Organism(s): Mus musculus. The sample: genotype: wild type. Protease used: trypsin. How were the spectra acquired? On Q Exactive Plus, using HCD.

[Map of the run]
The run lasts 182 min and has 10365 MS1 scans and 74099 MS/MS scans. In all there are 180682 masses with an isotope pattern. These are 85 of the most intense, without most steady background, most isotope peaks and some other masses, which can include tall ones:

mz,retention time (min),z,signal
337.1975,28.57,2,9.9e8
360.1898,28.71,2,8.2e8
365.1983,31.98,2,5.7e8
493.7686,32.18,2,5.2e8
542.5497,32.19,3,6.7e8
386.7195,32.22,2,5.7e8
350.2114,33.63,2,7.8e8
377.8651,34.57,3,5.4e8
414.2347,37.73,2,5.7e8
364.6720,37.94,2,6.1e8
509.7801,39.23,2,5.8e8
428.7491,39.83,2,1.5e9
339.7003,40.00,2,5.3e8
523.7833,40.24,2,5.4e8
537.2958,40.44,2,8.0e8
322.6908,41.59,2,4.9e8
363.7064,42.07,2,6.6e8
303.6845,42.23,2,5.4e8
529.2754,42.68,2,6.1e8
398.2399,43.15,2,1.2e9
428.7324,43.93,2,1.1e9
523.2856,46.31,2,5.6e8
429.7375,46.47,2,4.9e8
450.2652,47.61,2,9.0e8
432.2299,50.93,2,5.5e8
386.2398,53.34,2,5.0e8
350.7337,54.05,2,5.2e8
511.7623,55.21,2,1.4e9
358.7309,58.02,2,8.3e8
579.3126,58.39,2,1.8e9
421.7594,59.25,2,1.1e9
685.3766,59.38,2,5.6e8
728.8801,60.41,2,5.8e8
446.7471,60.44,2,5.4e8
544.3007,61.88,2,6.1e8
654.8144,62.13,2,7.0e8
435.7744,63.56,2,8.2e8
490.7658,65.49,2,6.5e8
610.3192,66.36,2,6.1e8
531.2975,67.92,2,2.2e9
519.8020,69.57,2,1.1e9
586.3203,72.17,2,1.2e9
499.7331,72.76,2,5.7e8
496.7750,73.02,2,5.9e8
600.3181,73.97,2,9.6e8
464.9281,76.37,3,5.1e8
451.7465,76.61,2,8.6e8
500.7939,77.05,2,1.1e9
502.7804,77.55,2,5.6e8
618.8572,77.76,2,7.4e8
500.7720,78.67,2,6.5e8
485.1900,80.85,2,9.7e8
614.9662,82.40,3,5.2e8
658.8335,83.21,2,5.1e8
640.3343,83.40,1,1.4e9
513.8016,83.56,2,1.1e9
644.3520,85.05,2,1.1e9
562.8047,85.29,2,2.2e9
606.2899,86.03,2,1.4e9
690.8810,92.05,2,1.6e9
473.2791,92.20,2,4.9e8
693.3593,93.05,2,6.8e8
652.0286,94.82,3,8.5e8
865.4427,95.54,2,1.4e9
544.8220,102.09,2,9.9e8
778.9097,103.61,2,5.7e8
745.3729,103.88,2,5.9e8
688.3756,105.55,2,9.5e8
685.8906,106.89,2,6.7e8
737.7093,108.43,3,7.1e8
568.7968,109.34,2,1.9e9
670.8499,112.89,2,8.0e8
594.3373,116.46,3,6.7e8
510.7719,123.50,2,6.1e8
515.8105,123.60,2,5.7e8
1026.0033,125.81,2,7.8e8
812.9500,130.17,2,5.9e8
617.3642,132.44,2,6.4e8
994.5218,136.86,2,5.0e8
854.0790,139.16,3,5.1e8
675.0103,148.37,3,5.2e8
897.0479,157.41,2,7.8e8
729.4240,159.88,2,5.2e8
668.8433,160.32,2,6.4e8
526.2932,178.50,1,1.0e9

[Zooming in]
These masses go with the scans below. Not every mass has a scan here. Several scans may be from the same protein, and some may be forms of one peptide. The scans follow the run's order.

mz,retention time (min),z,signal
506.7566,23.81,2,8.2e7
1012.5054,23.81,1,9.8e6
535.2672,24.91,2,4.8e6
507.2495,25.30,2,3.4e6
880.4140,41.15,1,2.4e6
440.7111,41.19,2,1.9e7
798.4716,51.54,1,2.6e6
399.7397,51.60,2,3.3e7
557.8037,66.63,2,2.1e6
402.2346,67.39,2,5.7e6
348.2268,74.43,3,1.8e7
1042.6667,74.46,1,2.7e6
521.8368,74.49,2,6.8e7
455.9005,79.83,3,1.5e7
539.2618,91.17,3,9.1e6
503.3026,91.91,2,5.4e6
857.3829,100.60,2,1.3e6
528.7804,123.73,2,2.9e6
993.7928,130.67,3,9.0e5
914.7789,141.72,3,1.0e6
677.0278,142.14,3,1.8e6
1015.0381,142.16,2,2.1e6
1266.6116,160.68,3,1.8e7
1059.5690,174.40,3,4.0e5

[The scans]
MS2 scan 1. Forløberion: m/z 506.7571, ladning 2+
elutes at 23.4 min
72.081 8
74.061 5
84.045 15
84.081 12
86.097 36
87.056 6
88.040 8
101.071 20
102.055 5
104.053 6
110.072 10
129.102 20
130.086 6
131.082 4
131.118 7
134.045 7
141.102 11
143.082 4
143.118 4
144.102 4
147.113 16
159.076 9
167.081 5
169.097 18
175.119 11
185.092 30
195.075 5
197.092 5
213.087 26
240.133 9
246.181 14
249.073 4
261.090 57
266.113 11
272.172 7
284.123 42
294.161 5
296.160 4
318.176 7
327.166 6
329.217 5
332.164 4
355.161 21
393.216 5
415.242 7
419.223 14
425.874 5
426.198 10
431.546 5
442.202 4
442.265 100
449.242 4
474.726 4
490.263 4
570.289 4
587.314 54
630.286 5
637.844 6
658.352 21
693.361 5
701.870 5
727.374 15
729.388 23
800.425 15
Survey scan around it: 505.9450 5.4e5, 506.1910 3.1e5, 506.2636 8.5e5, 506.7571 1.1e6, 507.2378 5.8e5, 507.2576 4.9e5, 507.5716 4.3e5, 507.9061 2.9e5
Top hit: DPAAAPATGNK, 99%
Peak assignments: 74.06 immonium T | 84.08 immonium K-NH3 | 87.06 immonium N | 88.04 a1 | 129.10 y1-H2O | 130.09 y1-NH3 | 147.11 y1 | 185.09 a2 | 195.08 b2-H2O | 213.09 b2 | 240.13 internal PAA | 266.11 b3-H2O | 284.12 b3 | 294.16 y6²⁺ | 318.18 y3 | 327.17 a4 | 355.16 b4 | 419.22 y4 | 426.20 b5 | 449.24 y10²⁺ | 490.26 y5 | 570.29 y6-NH3 | 587.31 y6 | 658.35 y7 | 729.39 y8 | 800.43 y9

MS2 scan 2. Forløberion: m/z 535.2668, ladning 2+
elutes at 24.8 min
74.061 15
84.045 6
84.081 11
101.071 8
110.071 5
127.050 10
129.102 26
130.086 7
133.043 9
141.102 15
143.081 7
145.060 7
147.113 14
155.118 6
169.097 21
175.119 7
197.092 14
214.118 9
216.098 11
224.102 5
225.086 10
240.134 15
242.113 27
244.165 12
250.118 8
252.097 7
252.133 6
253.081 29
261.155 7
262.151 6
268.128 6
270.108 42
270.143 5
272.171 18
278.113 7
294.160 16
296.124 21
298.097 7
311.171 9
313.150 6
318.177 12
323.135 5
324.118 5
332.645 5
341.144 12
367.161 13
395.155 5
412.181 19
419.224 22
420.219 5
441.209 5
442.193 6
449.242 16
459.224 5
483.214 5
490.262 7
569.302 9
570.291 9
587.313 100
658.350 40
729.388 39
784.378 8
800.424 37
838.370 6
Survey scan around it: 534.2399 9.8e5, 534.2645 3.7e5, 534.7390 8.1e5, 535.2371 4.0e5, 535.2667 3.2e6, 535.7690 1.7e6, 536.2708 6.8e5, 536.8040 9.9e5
Compared with scan 1, this peptide measures about 57.02 Da heavier. The peaks in common include that scan's y4, y5, y6, y6²⁺, y7, y8, y9 and y10²⁺. Shifted by that mass: scan 1's b2 to 270.11, b3 to 341.14, b4 to 412.18, b5 to 483.21.
Top hit: D[+57.0215]PAAAPATGNK, 50% / [+57.0215]-DPAAAPATGNK, 35%
Peak assignments, taking the likeliest candidate: 74.06 immonium T | 84.08 immonium K-NH3 | 129.10 y1-H2O | 130.09 y1-NH3 | 141.10 internal PA-CO | 143.08 internal AA | 145.06 a1 | 147.11 y1 | 169.10 internal PA | 214.12 internal AAA | 240.13 internal PAA | 242.11 a2 | 252.10 b2-H2O | 252.13 internal PAT-H2O | 261.16 y2 | 270.11 b2 | 270.14 internal PAT | 294.16 y6²⁺ | 311.17 internal PAAA | 313.15 a3 | 318.18 y3 | 323.14 b3-H2O | 341.14 b3 | 412.18 b4 | 419.22 y4 | 441.21 internal PATGN | 449.24 y10²⁺ | 483.21 b5 | 490.26 y5 | 569.30 y6-H2O | 570.29 y6-NH3 | 587.31 y6 | 658.35 y7 | 729.39 y8 | 800.42 y9

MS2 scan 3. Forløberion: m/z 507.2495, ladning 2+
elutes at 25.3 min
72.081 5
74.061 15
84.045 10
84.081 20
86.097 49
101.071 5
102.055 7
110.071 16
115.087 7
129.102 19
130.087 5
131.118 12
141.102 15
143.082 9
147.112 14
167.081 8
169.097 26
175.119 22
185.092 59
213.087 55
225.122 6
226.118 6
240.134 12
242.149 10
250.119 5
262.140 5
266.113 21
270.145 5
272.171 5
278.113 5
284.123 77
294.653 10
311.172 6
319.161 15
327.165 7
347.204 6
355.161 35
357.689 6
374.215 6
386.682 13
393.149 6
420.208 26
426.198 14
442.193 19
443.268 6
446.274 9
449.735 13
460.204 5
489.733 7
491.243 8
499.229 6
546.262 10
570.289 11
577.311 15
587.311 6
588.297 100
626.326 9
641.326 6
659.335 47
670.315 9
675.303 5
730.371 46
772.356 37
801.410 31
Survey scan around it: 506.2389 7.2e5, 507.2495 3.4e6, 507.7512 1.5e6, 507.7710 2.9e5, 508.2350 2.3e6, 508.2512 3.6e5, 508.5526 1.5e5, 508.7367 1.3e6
Relative to scan 1, the neutral mass is about 0.98 Da heavier. Recurring here: scan 1's b2, b3, b4, b5 and y1. Shifted by that mass, divided by the ion's charge: scan 1's y3 to 319.16, y4 to 420.21, y5 to 491.24, y6 to 588.30, y6²⁺ to 294.65.
Top hit: DPAAAPATGN[+0.9840]K, 99%
Peak assignments: 74.06 immonium T | 84.08 immonium K-NH3 | 115.09 internal AA-CO | 129.10 y1-H2O | 130.09 y1-NH3 | 141.10 internal PA-CO | 143.08 internal AA | 147.11 y1 | 169.10 internal PA | 185.09 a2 | 213.09 b2 | 240.13 internal PAA | 262.14 y2 | 266.11 b3-H2O | 270.15 internal PAT | 284.12 b3 | 294.65 y6²⁺ | 311.17 internal PAAA | 319.16 y3 | 327.17 a4 | 355.16 b4 | 420.21 y4 | 426.20 b5 | 442.19 internal PATGN[+0.9840] | 449.74 y10²⁺ | 491.24 y5 | 570.29 y6-H2O | 588.30 y6 | 641.33 y7-H2O | 659.34 y7 | 730.37 y8 | 801.41 y9

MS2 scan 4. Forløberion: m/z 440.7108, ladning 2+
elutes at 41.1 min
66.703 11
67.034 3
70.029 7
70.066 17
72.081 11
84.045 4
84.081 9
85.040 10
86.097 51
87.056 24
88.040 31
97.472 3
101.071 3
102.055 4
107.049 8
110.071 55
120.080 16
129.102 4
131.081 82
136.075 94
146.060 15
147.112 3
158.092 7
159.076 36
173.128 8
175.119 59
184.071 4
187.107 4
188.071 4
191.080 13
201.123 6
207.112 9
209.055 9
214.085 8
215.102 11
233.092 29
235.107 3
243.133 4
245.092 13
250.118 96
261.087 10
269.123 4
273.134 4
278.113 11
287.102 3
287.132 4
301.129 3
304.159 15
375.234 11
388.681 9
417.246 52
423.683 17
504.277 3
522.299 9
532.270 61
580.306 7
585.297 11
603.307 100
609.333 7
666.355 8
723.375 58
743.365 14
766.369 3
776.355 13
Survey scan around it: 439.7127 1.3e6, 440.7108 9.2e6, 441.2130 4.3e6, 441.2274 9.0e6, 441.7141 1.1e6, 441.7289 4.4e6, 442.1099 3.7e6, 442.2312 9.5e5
Top hit: NYADIER, 99%
Peak assignments: 84.05 immonium E-H2O | 86.10 immonium L/I | 87.06 a1 | 88.04 immonium D | 102.06 immonium E | 136.08 immonium Y | 158.09 y1-NH3 | 175.12 y1 | 207.11 internal YA-CO | 235.11 internal YA | 243.13 internal IE | 250.12 a2 | 261.09 b2-NH3 | 278.11 b2 | 287.13 y2-NH3 | 304.16 y2 | 417.25 y3 | 532.27 y4 | 585.30 y5-H2O | 603.31 y5 | 766.37 y6

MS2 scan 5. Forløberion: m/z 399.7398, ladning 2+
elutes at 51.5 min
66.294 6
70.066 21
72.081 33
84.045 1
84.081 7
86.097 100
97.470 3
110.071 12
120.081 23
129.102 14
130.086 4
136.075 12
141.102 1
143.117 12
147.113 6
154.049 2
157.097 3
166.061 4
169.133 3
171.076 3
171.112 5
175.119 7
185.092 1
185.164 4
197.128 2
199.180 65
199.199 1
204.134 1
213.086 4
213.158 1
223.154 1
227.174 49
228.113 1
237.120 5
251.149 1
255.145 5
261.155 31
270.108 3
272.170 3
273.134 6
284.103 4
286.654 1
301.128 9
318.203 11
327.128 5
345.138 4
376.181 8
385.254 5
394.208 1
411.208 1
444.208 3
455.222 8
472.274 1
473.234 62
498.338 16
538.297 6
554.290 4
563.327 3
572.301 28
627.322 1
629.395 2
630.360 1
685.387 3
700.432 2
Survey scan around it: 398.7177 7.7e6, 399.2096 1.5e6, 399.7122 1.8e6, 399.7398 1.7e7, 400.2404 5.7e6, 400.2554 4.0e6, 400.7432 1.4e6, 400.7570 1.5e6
Top hit: LLVPDGGK, 99%
Peak assignments: 70.07 immonium P | 72.08 immonium V | 84.08 immonium K-NH3 | 86.10 immonium L/I | 129.10 y1-H2O | 130.09 y1-NH3 | 147.11 y1 | 169.13 internal VP-CO | 185.09 internal PD-CO | 185.16 internal LV-CO | 197.13 internal VP | 199.18 a2 | 204.13 y2 | 213.09 internal PD | 213.16 internal LV | 227.17 b2 | 228.11 y5-H2O²⁺ | 237.12 y5²⁺ | 261.16 y3 | 270.11 internal PDG | 286.65 y6²⁺ | 327.13 internal PDGG | 376.18 y4 | 455.22 y5-H2O | 473.23 y5 | 554.29 y6-H2O | 572.30 y6 | 685.39 y7

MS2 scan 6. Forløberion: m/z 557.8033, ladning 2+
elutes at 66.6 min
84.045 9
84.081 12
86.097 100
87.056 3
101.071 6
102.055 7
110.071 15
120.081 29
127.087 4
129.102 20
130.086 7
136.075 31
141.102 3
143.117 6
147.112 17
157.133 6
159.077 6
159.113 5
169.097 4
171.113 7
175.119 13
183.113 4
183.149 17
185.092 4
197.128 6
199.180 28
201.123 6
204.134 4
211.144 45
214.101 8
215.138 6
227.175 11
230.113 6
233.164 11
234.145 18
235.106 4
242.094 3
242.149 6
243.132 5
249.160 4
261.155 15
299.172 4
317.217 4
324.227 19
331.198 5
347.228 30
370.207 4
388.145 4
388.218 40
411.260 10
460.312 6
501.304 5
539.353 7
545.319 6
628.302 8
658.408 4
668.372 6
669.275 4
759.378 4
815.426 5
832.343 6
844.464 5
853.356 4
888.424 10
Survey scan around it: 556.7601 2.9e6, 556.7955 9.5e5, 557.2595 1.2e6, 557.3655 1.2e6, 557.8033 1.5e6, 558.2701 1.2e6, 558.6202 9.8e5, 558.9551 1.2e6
Top hit: LLEEEIPSGK, 99%
Peak assignments: 84.05 immonium E-H2O | 84.08 immonium K-NH3 | 86.10 immonium L/I | 102.06 immonium E | 129.10 y1-H2O | 130.09 y1-NH3 | 147.11 y1 | 199.18 a2 | 204.13 y2 | 227.18 b2 | 242.15 y5-H2O²⁺ | 370.21 y4-H2O | 388.22 y4 | 501.30 y5 | 759.38 y7 | 888.42 y8

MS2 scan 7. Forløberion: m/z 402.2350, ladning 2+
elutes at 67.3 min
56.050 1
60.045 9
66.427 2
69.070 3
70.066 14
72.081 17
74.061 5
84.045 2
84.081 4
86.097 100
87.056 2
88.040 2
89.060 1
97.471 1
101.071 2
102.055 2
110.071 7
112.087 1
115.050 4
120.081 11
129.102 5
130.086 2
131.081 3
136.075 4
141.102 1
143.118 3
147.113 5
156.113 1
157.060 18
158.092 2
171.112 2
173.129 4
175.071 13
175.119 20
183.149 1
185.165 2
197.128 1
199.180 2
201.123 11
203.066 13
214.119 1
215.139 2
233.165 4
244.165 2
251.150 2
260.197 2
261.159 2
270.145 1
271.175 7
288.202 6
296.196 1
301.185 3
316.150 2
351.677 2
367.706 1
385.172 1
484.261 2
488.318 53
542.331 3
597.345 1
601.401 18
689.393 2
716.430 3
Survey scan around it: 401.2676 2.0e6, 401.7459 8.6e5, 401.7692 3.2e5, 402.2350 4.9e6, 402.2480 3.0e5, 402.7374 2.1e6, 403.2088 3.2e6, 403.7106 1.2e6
Top hit: SN[+0.9840]ISILR, 95%
Peak assignments: 60.05 a1 | 86.10 immonium L/I | 112.09 immonium R-NH3 | 158.09 y1-NH3 | 173.13 internal IS-CO | 175.07 a2 | 175.12 y1 | 201.12 internal IS | 203.07 b2 | 271.18 y2-NH3 | 288.20 y2 | 316.15 b3 | 385.17 b4-H2O | 488.32 y4 | 601.40 y5 | 716.43 y6

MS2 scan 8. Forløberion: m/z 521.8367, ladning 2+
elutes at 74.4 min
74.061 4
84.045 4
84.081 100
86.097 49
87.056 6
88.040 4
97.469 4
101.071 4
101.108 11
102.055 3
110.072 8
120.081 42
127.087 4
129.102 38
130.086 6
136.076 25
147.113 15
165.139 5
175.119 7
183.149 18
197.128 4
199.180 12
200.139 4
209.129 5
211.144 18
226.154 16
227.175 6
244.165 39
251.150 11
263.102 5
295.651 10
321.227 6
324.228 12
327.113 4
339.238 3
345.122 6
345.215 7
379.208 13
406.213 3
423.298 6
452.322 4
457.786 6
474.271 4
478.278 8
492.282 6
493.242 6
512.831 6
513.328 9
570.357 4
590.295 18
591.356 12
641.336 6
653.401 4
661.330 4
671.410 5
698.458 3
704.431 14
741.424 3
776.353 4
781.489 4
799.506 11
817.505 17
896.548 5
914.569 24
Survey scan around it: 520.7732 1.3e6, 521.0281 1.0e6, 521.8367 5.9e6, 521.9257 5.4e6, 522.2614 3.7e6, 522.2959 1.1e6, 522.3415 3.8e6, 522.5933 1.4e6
Top hit: KPLIVFTPK, 99%
Peak assignments: 74.06 immonium T | 84.08 immonium K-NH3 | 86.10 immonium L/I | 101.11 a1 | 120.08 immonium F | 129.10 y1-H2O | 130.09 y1-NH3 | 147.11 y1 | 183.15 internal PL-CO | 199.18 internal LI-CO | 209.13 b2-NH3 | 211.14 internal PL | 226.15 b2 | 227.18 internal LI | 244.17 y2 | 321.23 b3-H2O | 324.23 internal PLI | 339.24 b3 | 345.22 y3 | 423.30 internal PLIV | 452.32 b4 | 457.79 y8²⁺ | 474.27 y4-H2O | 492.28 y4 | 512.83 parent-H2O²⁺ | 513.33 parent-NH3²⁺ | 671.41 internal PLIVFT | 698.46 b6 | 704.43 y6 | 781.49 b7-H2O | 799.51 b7 | 914.57 y8
Probably co-isolated: LHQVYFDAPSC[+57.0215]VK [z=3] - 251.15 b2 | 379.21 b3 | 406.21 y3 | 478.28 b4 | 493.24 y4 | 590.30 y5 | 641.34 b5 | 661.33 y6

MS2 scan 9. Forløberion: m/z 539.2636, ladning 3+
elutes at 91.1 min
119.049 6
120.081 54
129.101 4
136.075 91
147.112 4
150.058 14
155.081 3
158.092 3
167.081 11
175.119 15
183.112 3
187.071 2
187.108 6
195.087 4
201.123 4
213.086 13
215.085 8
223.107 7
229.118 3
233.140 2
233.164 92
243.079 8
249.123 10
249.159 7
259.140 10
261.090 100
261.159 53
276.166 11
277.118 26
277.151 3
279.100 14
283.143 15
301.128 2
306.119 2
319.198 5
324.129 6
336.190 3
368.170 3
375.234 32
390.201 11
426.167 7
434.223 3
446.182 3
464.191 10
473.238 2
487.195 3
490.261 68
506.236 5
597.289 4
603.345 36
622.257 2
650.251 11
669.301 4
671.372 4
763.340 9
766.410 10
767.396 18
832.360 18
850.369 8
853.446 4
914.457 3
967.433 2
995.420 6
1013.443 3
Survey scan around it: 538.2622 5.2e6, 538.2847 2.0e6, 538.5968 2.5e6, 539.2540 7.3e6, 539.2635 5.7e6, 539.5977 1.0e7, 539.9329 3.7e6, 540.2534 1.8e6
Top hit: YYHGELSYLN[+0.9840]VTR, 99%
Peak assignments: 136.08 immonium Y | 158.09 y1-NH3 | 175.12 y1 | 259.14 y2-NH3 | 276.17 y2 | 306.12 internal HGE-H2O | 324.13 internal HGE | 375.23 y3 | 446.18 b3-H2O | 464.19 b3 | 473.24 y4-NH3 | 487.20 internal YHGE | 490.26 y4 | 603.35 y5 | 622.26 a5 | 650.25 b5 | 763.34 b6 | 766.41 y6 | 832.36 b7-H2O | 850.37 b7 | 853.45 y7 | 995.42 b8-H2O | 1013.44 b8

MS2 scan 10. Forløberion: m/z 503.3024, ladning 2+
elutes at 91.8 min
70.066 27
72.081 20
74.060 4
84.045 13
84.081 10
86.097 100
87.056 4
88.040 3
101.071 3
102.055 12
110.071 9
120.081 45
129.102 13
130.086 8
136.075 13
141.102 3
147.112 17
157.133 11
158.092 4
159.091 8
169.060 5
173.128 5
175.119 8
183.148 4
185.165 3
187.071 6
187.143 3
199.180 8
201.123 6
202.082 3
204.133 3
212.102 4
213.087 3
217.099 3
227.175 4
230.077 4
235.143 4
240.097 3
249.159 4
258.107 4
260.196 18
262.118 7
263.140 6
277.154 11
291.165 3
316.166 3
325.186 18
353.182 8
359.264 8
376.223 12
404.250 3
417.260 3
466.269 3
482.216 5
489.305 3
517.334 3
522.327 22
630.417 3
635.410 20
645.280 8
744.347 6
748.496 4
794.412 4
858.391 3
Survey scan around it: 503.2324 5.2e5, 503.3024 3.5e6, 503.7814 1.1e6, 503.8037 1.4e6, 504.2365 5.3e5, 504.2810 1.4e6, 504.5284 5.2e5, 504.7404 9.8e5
Top hit: EGAIIYVIK, 99%
Peak assignments: 72.08 immonium V | 84.05 immonium E-H2O | 84.08 immonium K-NH3 | 86.10 immonium L/I | 102.06 a1 | 129.10 y1-H2O | 130.09 y1-NH3 | 136.08 immonium Y | 147.11 y1 | 169.06 b2-H2O | 187.07 b2 | 199.18 internal II-CO | 227.18 internal II | 235.14 internal YV-CO | 240.10 b3-H2O | 249.16 internal IY-CO | 258.11 b3 | 260.20 y2 | 263.14 internal YV | 277.15 internal IY | 353.18 b4-H2O | 359.26 y3 | 376.22 internal IYV | 466.27 b5-H2O | 489.31 internal IIYV | 522.33 y4 | 635.41 y5 | 748.50 y6

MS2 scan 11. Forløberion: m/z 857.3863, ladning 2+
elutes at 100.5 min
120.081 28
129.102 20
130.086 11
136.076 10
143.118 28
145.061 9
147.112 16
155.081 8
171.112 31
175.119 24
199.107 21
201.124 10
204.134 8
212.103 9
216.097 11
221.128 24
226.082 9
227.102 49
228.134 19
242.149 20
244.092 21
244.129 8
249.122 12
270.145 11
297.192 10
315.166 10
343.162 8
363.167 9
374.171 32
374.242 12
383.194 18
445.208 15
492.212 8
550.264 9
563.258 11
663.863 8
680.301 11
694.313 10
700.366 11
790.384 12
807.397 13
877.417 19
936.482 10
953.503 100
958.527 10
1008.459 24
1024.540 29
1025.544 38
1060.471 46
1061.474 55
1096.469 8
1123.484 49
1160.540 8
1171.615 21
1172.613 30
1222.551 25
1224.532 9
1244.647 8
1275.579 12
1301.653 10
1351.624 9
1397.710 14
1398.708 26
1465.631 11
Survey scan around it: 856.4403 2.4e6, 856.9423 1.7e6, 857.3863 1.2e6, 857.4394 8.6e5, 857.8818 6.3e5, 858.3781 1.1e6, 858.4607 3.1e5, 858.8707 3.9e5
Top hit: TFNEVDMSNIQEMR, 99%
Peak assignments: 120.08 immonium F | 175.12 y1 | 221.13 a2 | 249.12 b2 | 315.17 internal SNI | 343.16 internal NEV | 363.17 b3 | 492.21 b4 | 563.26 y4 | 790.38 y6 | 877.42 y7 | 1008.46 y8 | 1123.48 y9 | 1222.55 y10 | 1465.63 y12

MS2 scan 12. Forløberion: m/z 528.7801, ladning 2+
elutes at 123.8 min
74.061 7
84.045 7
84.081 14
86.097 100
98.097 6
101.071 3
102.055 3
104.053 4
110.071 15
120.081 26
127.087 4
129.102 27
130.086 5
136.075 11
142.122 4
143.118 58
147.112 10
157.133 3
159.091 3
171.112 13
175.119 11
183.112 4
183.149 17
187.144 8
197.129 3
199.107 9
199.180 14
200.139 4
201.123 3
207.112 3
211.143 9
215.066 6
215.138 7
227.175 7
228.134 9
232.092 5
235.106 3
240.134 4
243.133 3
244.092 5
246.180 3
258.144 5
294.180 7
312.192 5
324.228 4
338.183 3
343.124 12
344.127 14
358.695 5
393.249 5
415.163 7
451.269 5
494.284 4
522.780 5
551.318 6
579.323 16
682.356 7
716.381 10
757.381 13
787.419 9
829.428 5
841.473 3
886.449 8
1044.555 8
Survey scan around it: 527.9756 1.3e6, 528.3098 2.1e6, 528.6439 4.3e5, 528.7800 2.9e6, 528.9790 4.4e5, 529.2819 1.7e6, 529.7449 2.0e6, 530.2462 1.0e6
Top hit: [+57.0215]-LGFMSAFVK, 75%
Peak assignments: 84.08 immonium K-NH3 | 86.10 immonium L/I | 104.05 immonium M | 120.08 immonium F | 129.10 y1-H2O | 130.09 y1-NH3 | 143.12 a1 | 147.11 y1 | 171.11 b1 | 200.14 a2 | 228.13 b2 | 246.18 y2 | 393.25 y3 | 551.32 y5 | 682.36 y6 | 829.43 y7 | 886.45 y8

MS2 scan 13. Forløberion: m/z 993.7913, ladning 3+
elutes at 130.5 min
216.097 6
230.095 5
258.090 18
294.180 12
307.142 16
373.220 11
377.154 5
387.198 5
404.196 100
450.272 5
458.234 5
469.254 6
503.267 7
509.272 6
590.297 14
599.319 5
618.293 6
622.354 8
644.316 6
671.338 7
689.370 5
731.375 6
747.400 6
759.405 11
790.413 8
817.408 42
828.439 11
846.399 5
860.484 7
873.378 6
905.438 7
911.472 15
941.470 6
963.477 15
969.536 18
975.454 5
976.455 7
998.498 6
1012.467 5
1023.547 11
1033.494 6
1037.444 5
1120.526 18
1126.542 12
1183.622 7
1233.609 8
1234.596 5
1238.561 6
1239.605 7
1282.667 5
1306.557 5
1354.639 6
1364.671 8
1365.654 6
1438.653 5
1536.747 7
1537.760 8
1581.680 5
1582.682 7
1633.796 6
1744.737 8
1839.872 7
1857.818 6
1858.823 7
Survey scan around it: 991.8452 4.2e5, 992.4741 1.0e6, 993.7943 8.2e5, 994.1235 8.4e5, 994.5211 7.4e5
Top hit: N[+0.9840]GTSFDIHYGSGSLSGYLSQDTVSVPC[+57.0215]K with an M+2 precursor, 90%
Peak assignments: 307.14 y2 | 387.20 y7-NH3²⁺ | 404.20 y3 | 503.27 y4 | 590.30 y5 | 689.37 y6 | 790.41 y7 | 873.38 b8 | 905.44 y8 | 1033.49 y9 | 1120.53 y10 | 1233.61 y11 | 1581.68 b16 | 1582.68 b16 iso1 | 1744.74 b17 | 1857.82 b18 | 1858.82 b18 iso1

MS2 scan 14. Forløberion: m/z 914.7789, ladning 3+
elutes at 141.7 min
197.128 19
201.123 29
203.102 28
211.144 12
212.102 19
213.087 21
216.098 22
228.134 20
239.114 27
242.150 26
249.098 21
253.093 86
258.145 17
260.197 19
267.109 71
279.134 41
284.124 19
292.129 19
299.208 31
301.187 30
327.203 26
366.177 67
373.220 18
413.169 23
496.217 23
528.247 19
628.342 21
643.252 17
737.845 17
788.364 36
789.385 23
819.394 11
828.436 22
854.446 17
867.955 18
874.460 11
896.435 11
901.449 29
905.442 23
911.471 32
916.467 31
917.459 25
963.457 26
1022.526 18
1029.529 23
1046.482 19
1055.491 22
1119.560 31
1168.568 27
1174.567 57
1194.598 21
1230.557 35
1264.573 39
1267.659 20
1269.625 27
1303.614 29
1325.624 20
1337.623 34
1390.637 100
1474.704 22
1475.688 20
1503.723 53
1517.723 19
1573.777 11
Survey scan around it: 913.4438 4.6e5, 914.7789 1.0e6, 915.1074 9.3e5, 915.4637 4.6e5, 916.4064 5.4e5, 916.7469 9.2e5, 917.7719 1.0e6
Top hit: HETQPYEVALVHWENEELNYIK with an M+1 precursor, 90%
Peak assignments: 239.11 a2 | 249.10 b2-H2O | 260.20 y2 | 267.11 b2 | 496.22 b4 | 528.25 b9²⁺ | 737.85 y11²⁺ | 1022.53 y8 | 1046.48 b17²⁺ | 1055.49 b9 | 1168.57 b10 | 1337.62 y10 | 1474.70 y11 | 1573.78 y12

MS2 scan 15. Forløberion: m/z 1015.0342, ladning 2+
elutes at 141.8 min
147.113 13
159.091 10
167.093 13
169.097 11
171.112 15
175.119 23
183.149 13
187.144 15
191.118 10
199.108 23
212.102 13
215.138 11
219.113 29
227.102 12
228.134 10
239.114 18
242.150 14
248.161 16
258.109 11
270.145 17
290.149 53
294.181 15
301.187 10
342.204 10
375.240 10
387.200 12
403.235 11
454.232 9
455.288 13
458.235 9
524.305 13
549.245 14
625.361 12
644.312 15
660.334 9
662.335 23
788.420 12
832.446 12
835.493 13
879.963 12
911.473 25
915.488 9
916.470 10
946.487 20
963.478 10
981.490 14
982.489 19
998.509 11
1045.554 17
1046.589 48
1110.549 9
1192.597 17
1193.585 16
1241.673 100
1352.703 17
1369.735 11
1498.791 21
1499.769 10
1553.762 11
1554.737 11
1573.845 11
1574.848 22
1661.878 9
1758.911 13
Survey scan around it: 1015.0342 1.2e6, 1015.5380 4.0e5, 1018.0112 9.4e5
Top hit: AFALQEQPVVNAVIDDATK, 99%
Peak assignments: 147.11 y1 | 191.12 a2 | 219.11 b2 | 248.16 y2 | 290.15 b3 | 301.19 y3-H2O | 375.24 a4 | 403.24 b4 | 454.23 internal EQPV | 549.25 y5 | 660.33 b6 | 662.34 y6 | 832.45 y8 | 946.49 y9 | 1045.55 y10 | 1241.67 y12 | 1352.70 y13-NH3 | 1369.74 y13

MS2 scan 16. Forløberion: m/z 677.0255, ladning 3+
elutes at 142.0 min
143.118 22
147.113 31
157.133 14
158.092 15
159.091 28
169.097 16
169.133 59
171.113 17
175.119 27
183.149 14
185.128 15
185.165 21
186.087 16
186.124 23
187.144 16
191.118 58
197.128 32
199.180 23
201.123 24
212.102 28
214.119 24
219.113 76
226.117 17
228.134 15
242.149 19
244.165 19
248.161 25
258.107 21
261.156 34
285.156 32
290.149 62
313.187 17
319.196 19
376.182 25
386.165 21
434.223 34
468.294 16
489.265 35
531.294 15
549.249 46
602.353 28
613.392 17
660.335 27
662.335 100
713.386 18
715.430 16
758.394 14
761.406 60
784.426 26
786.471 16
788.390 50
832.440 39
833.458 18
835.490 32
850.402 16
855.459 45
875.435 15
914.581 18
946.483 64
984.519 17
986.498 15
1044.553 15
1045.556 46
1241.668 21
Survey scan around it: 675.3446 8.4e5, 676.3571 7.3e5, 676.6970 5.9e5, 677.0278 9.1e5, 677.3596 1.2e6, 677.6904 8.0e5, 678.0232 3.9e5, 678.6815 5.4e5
The same neutral mass as scan 15, in a different charge state and at about the same time. Shared peaks include scan 15's y1, y2, y5, y6, y8, y9, y10 and y12.
Top hit: AFALQEQPVVNAVIDDATK, 99%
Peak assignments: 143.12 internal AV-CO | 147.11 y1 | 157.13 internal AL-CO | 158.09 internal NA-CO | 169.13 internal PV-CO | 171.11 internal AV | 185.13 internal AL | 186.09 internal NA | 186.12 internal VN-CO | 191.12 a2 | 197.13 internal PV | 214.12 internal VN | 219.11 b2 | 226.12 internal QP | 242.15 internal LQ | 248.16 y2 | 258.11 internal QE | 285.16 internal VNA | 290.15 b3 | 313.19 internal ALQ | 319.20 y3 | 386.17 internal QEQ | 434.22 y4 | 531.29 b5 | 549.25 y5 | 660.34 b6 | 662.34 y6 | 761.41 y7 | 788.39 b7 | 832.44 y8 | 946.48 y9 | 984.52 b9 | 1045.56 y10 | 1241.67 y12

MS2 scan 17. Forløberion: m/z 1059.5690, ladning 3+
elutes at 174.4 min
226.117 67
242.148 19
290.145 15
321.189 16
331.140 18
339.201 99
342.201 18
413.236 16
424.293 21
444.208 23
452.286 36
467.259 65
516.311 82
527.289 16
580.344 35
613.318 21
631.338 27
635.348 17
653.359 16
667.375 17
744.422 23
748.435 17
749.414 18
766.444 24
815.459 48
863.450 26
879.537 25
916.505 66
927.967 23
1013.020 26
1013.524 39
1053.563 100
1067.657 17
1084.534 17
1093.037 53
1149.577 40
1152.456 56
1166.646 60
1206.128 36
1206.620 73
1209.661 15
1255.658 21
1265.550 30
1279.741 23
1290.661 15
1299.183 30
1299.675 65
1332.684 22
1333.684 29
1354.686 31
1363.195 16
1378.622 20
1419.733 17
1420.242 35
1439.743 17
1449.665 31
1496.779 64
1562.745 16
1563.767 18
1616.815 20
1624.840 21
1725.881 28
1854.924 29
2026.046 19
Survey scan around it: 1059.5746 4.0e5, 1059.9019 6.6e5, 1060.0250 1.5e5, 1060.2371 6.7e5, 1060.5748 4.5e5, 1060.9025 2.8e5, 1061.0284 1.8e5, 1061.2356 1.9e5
Top hit: LPQLQSVLLC[+57.0215]GIETQGC[+57.0215]ILHTALDLLDR, 99%
Peak assignments: 226.12 internal PQ | 242.15 internal QL | 290.15 y2 | 321.19 b3-H2O | 331.14 internal LC[+57.0215]G | 339.20 b3 | 342.20 internal LDL | 413.24 internal ALDL | 424.29 a4 | 452.29 b4 | 467.26 internal PQLQ | 516.31 y4 | 527.29 y9²⁺ | 580.34 b5 | 631.34 y5 | 653.36 internal PQLQSV | 667.38 b6 | 744.42 y6 | 748.44 b7-H2O | 749.41 b7-NH3 | 766.44 b7 | 815.46 y7 | 863.45 y15²⁺ | 916.51 y8 | 927.97 y16²⁺ | 1013.02 y18²⁺ | 1013.52 y18²⁺ iso1 | 1053.56 y9 | 1084.53 y19-NH3²⁺ | 1093.04 y19²⁺ | 1149.58 y20²⁺ | 1166.65 y10 | 1206.13 y21²⁺ | 1206.62 y21²⁺ iso1 | 1209.66 b11 | 1255.66 y22²⁺ | 1279.74 y11 | 1290.66 y23-NH3²⁺ | 1299.18 y23²⁺ | 1299.68 y23²⁺ iso1 | 1354.69 y24-NH3²⁺ | 1363.20 y24²⁺ | 1419.73 y25²⁺ | 1420.24 y25²⁺ iso1 | 1439.74 y12 | 1496.78 y13 | 1624.84 y14 | 1725.88 y15 | 1854.92 y16

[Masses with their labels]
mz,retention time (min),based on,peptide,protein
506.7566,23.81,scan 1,DPAAAPATGNK,Ogdh
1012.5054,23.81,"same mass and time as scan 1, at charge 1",DPAAAPATGNK,Ogdh
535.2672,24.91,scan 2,D[+57.0215]PAAAPATGNK (site uncertain),Ogdh
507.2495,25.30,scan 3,DPAAAPATGN[+0.9840]K,Ogdh
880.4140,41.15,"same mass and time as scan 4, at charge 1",NYADIER,Dlst
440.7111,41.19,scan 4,NYADIER,Dlst
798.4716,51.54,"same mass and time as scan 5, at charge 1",LLVPDGGK,Dlst
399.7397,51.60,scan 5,LLVPDGGK,Dlst
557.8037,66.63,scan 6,LLEEEIPSGK,Abi1
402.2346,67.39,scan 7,SN[+0.9840]ISILR,Cdh2
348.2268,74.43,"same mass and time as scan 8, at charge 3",KPLIVFTPK,Ogdh
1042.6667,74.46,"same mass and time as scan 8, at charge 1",KPLIVFTPK,Ogdh
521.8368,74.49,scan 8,KPLIVFTPK,Ogdh
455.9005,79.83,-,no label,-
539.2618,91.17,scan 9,YYHGELSYLN[+0.9840]VTR,Ctsd
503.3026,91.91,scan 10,EGAIIYVIK,Abi1 (or a close relative)
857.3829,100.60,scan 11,TFNEVDMSNIQEMR,Dlst
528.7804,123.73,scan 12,[+57.0215]-LGFMSAFVK (uncertain),"Dlst, if the peptide is right"
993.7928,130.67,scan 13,N[+0.9840]GTSFDIHYGSGSLSGYLSQDTVSVPC[+57.0215]K with an M+2 precursor,Ctsd
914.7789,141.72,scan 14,HETQPYEVALVHWENEELNYIK with an M+1 precursor,Rmnd1
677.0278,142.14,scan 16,AFALQEQPVVNAVIDDATK,Dlst
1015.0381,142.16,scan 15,AFALQEQPVVNAVIDDATK,Dlst
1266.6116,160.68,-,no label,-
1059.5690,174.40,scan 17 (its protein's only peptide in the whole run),LPQLQSVLLC[+57.0215]GIETQGC[+57.0215]ILHTALDLLDR,Isoc2b (rests on one peptide)

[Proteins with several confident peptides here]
- Scans 1, 2, 3 and 8: 2 peptides of 2-oxoglutarate dehydrogenase complex component E1 (Ogdh, Q60597). These scans cover residues 852-860 and 989-999 of its 1023 residues.
- Scans 4, 5, 11, 15 and 16: 4 peptides of Dihydrolipoyllysine-residue succinyltransferase component of 2-oxoglutarate dehydrogenase complex, mitochondrial (Dlst, Q9D2G2). These scans cover residues 127-134, 251-264, 290-308 and 340-346 of its 454 residues. Scan 12 may belong here too.
- Scans 6 and 10: 2 peptides of Abl interactor 1 (Abi1, Q8CBW3). These scans cover residues 7-16 and 442-450 of its 481 residues. 1 of the peptides could also come from a close relative.
- Scans 9 and 13: 2 peptides of Cathepsin D (Ctsd, P18242). These scans cover residues 134-161 and 252-264 of its 410 residues.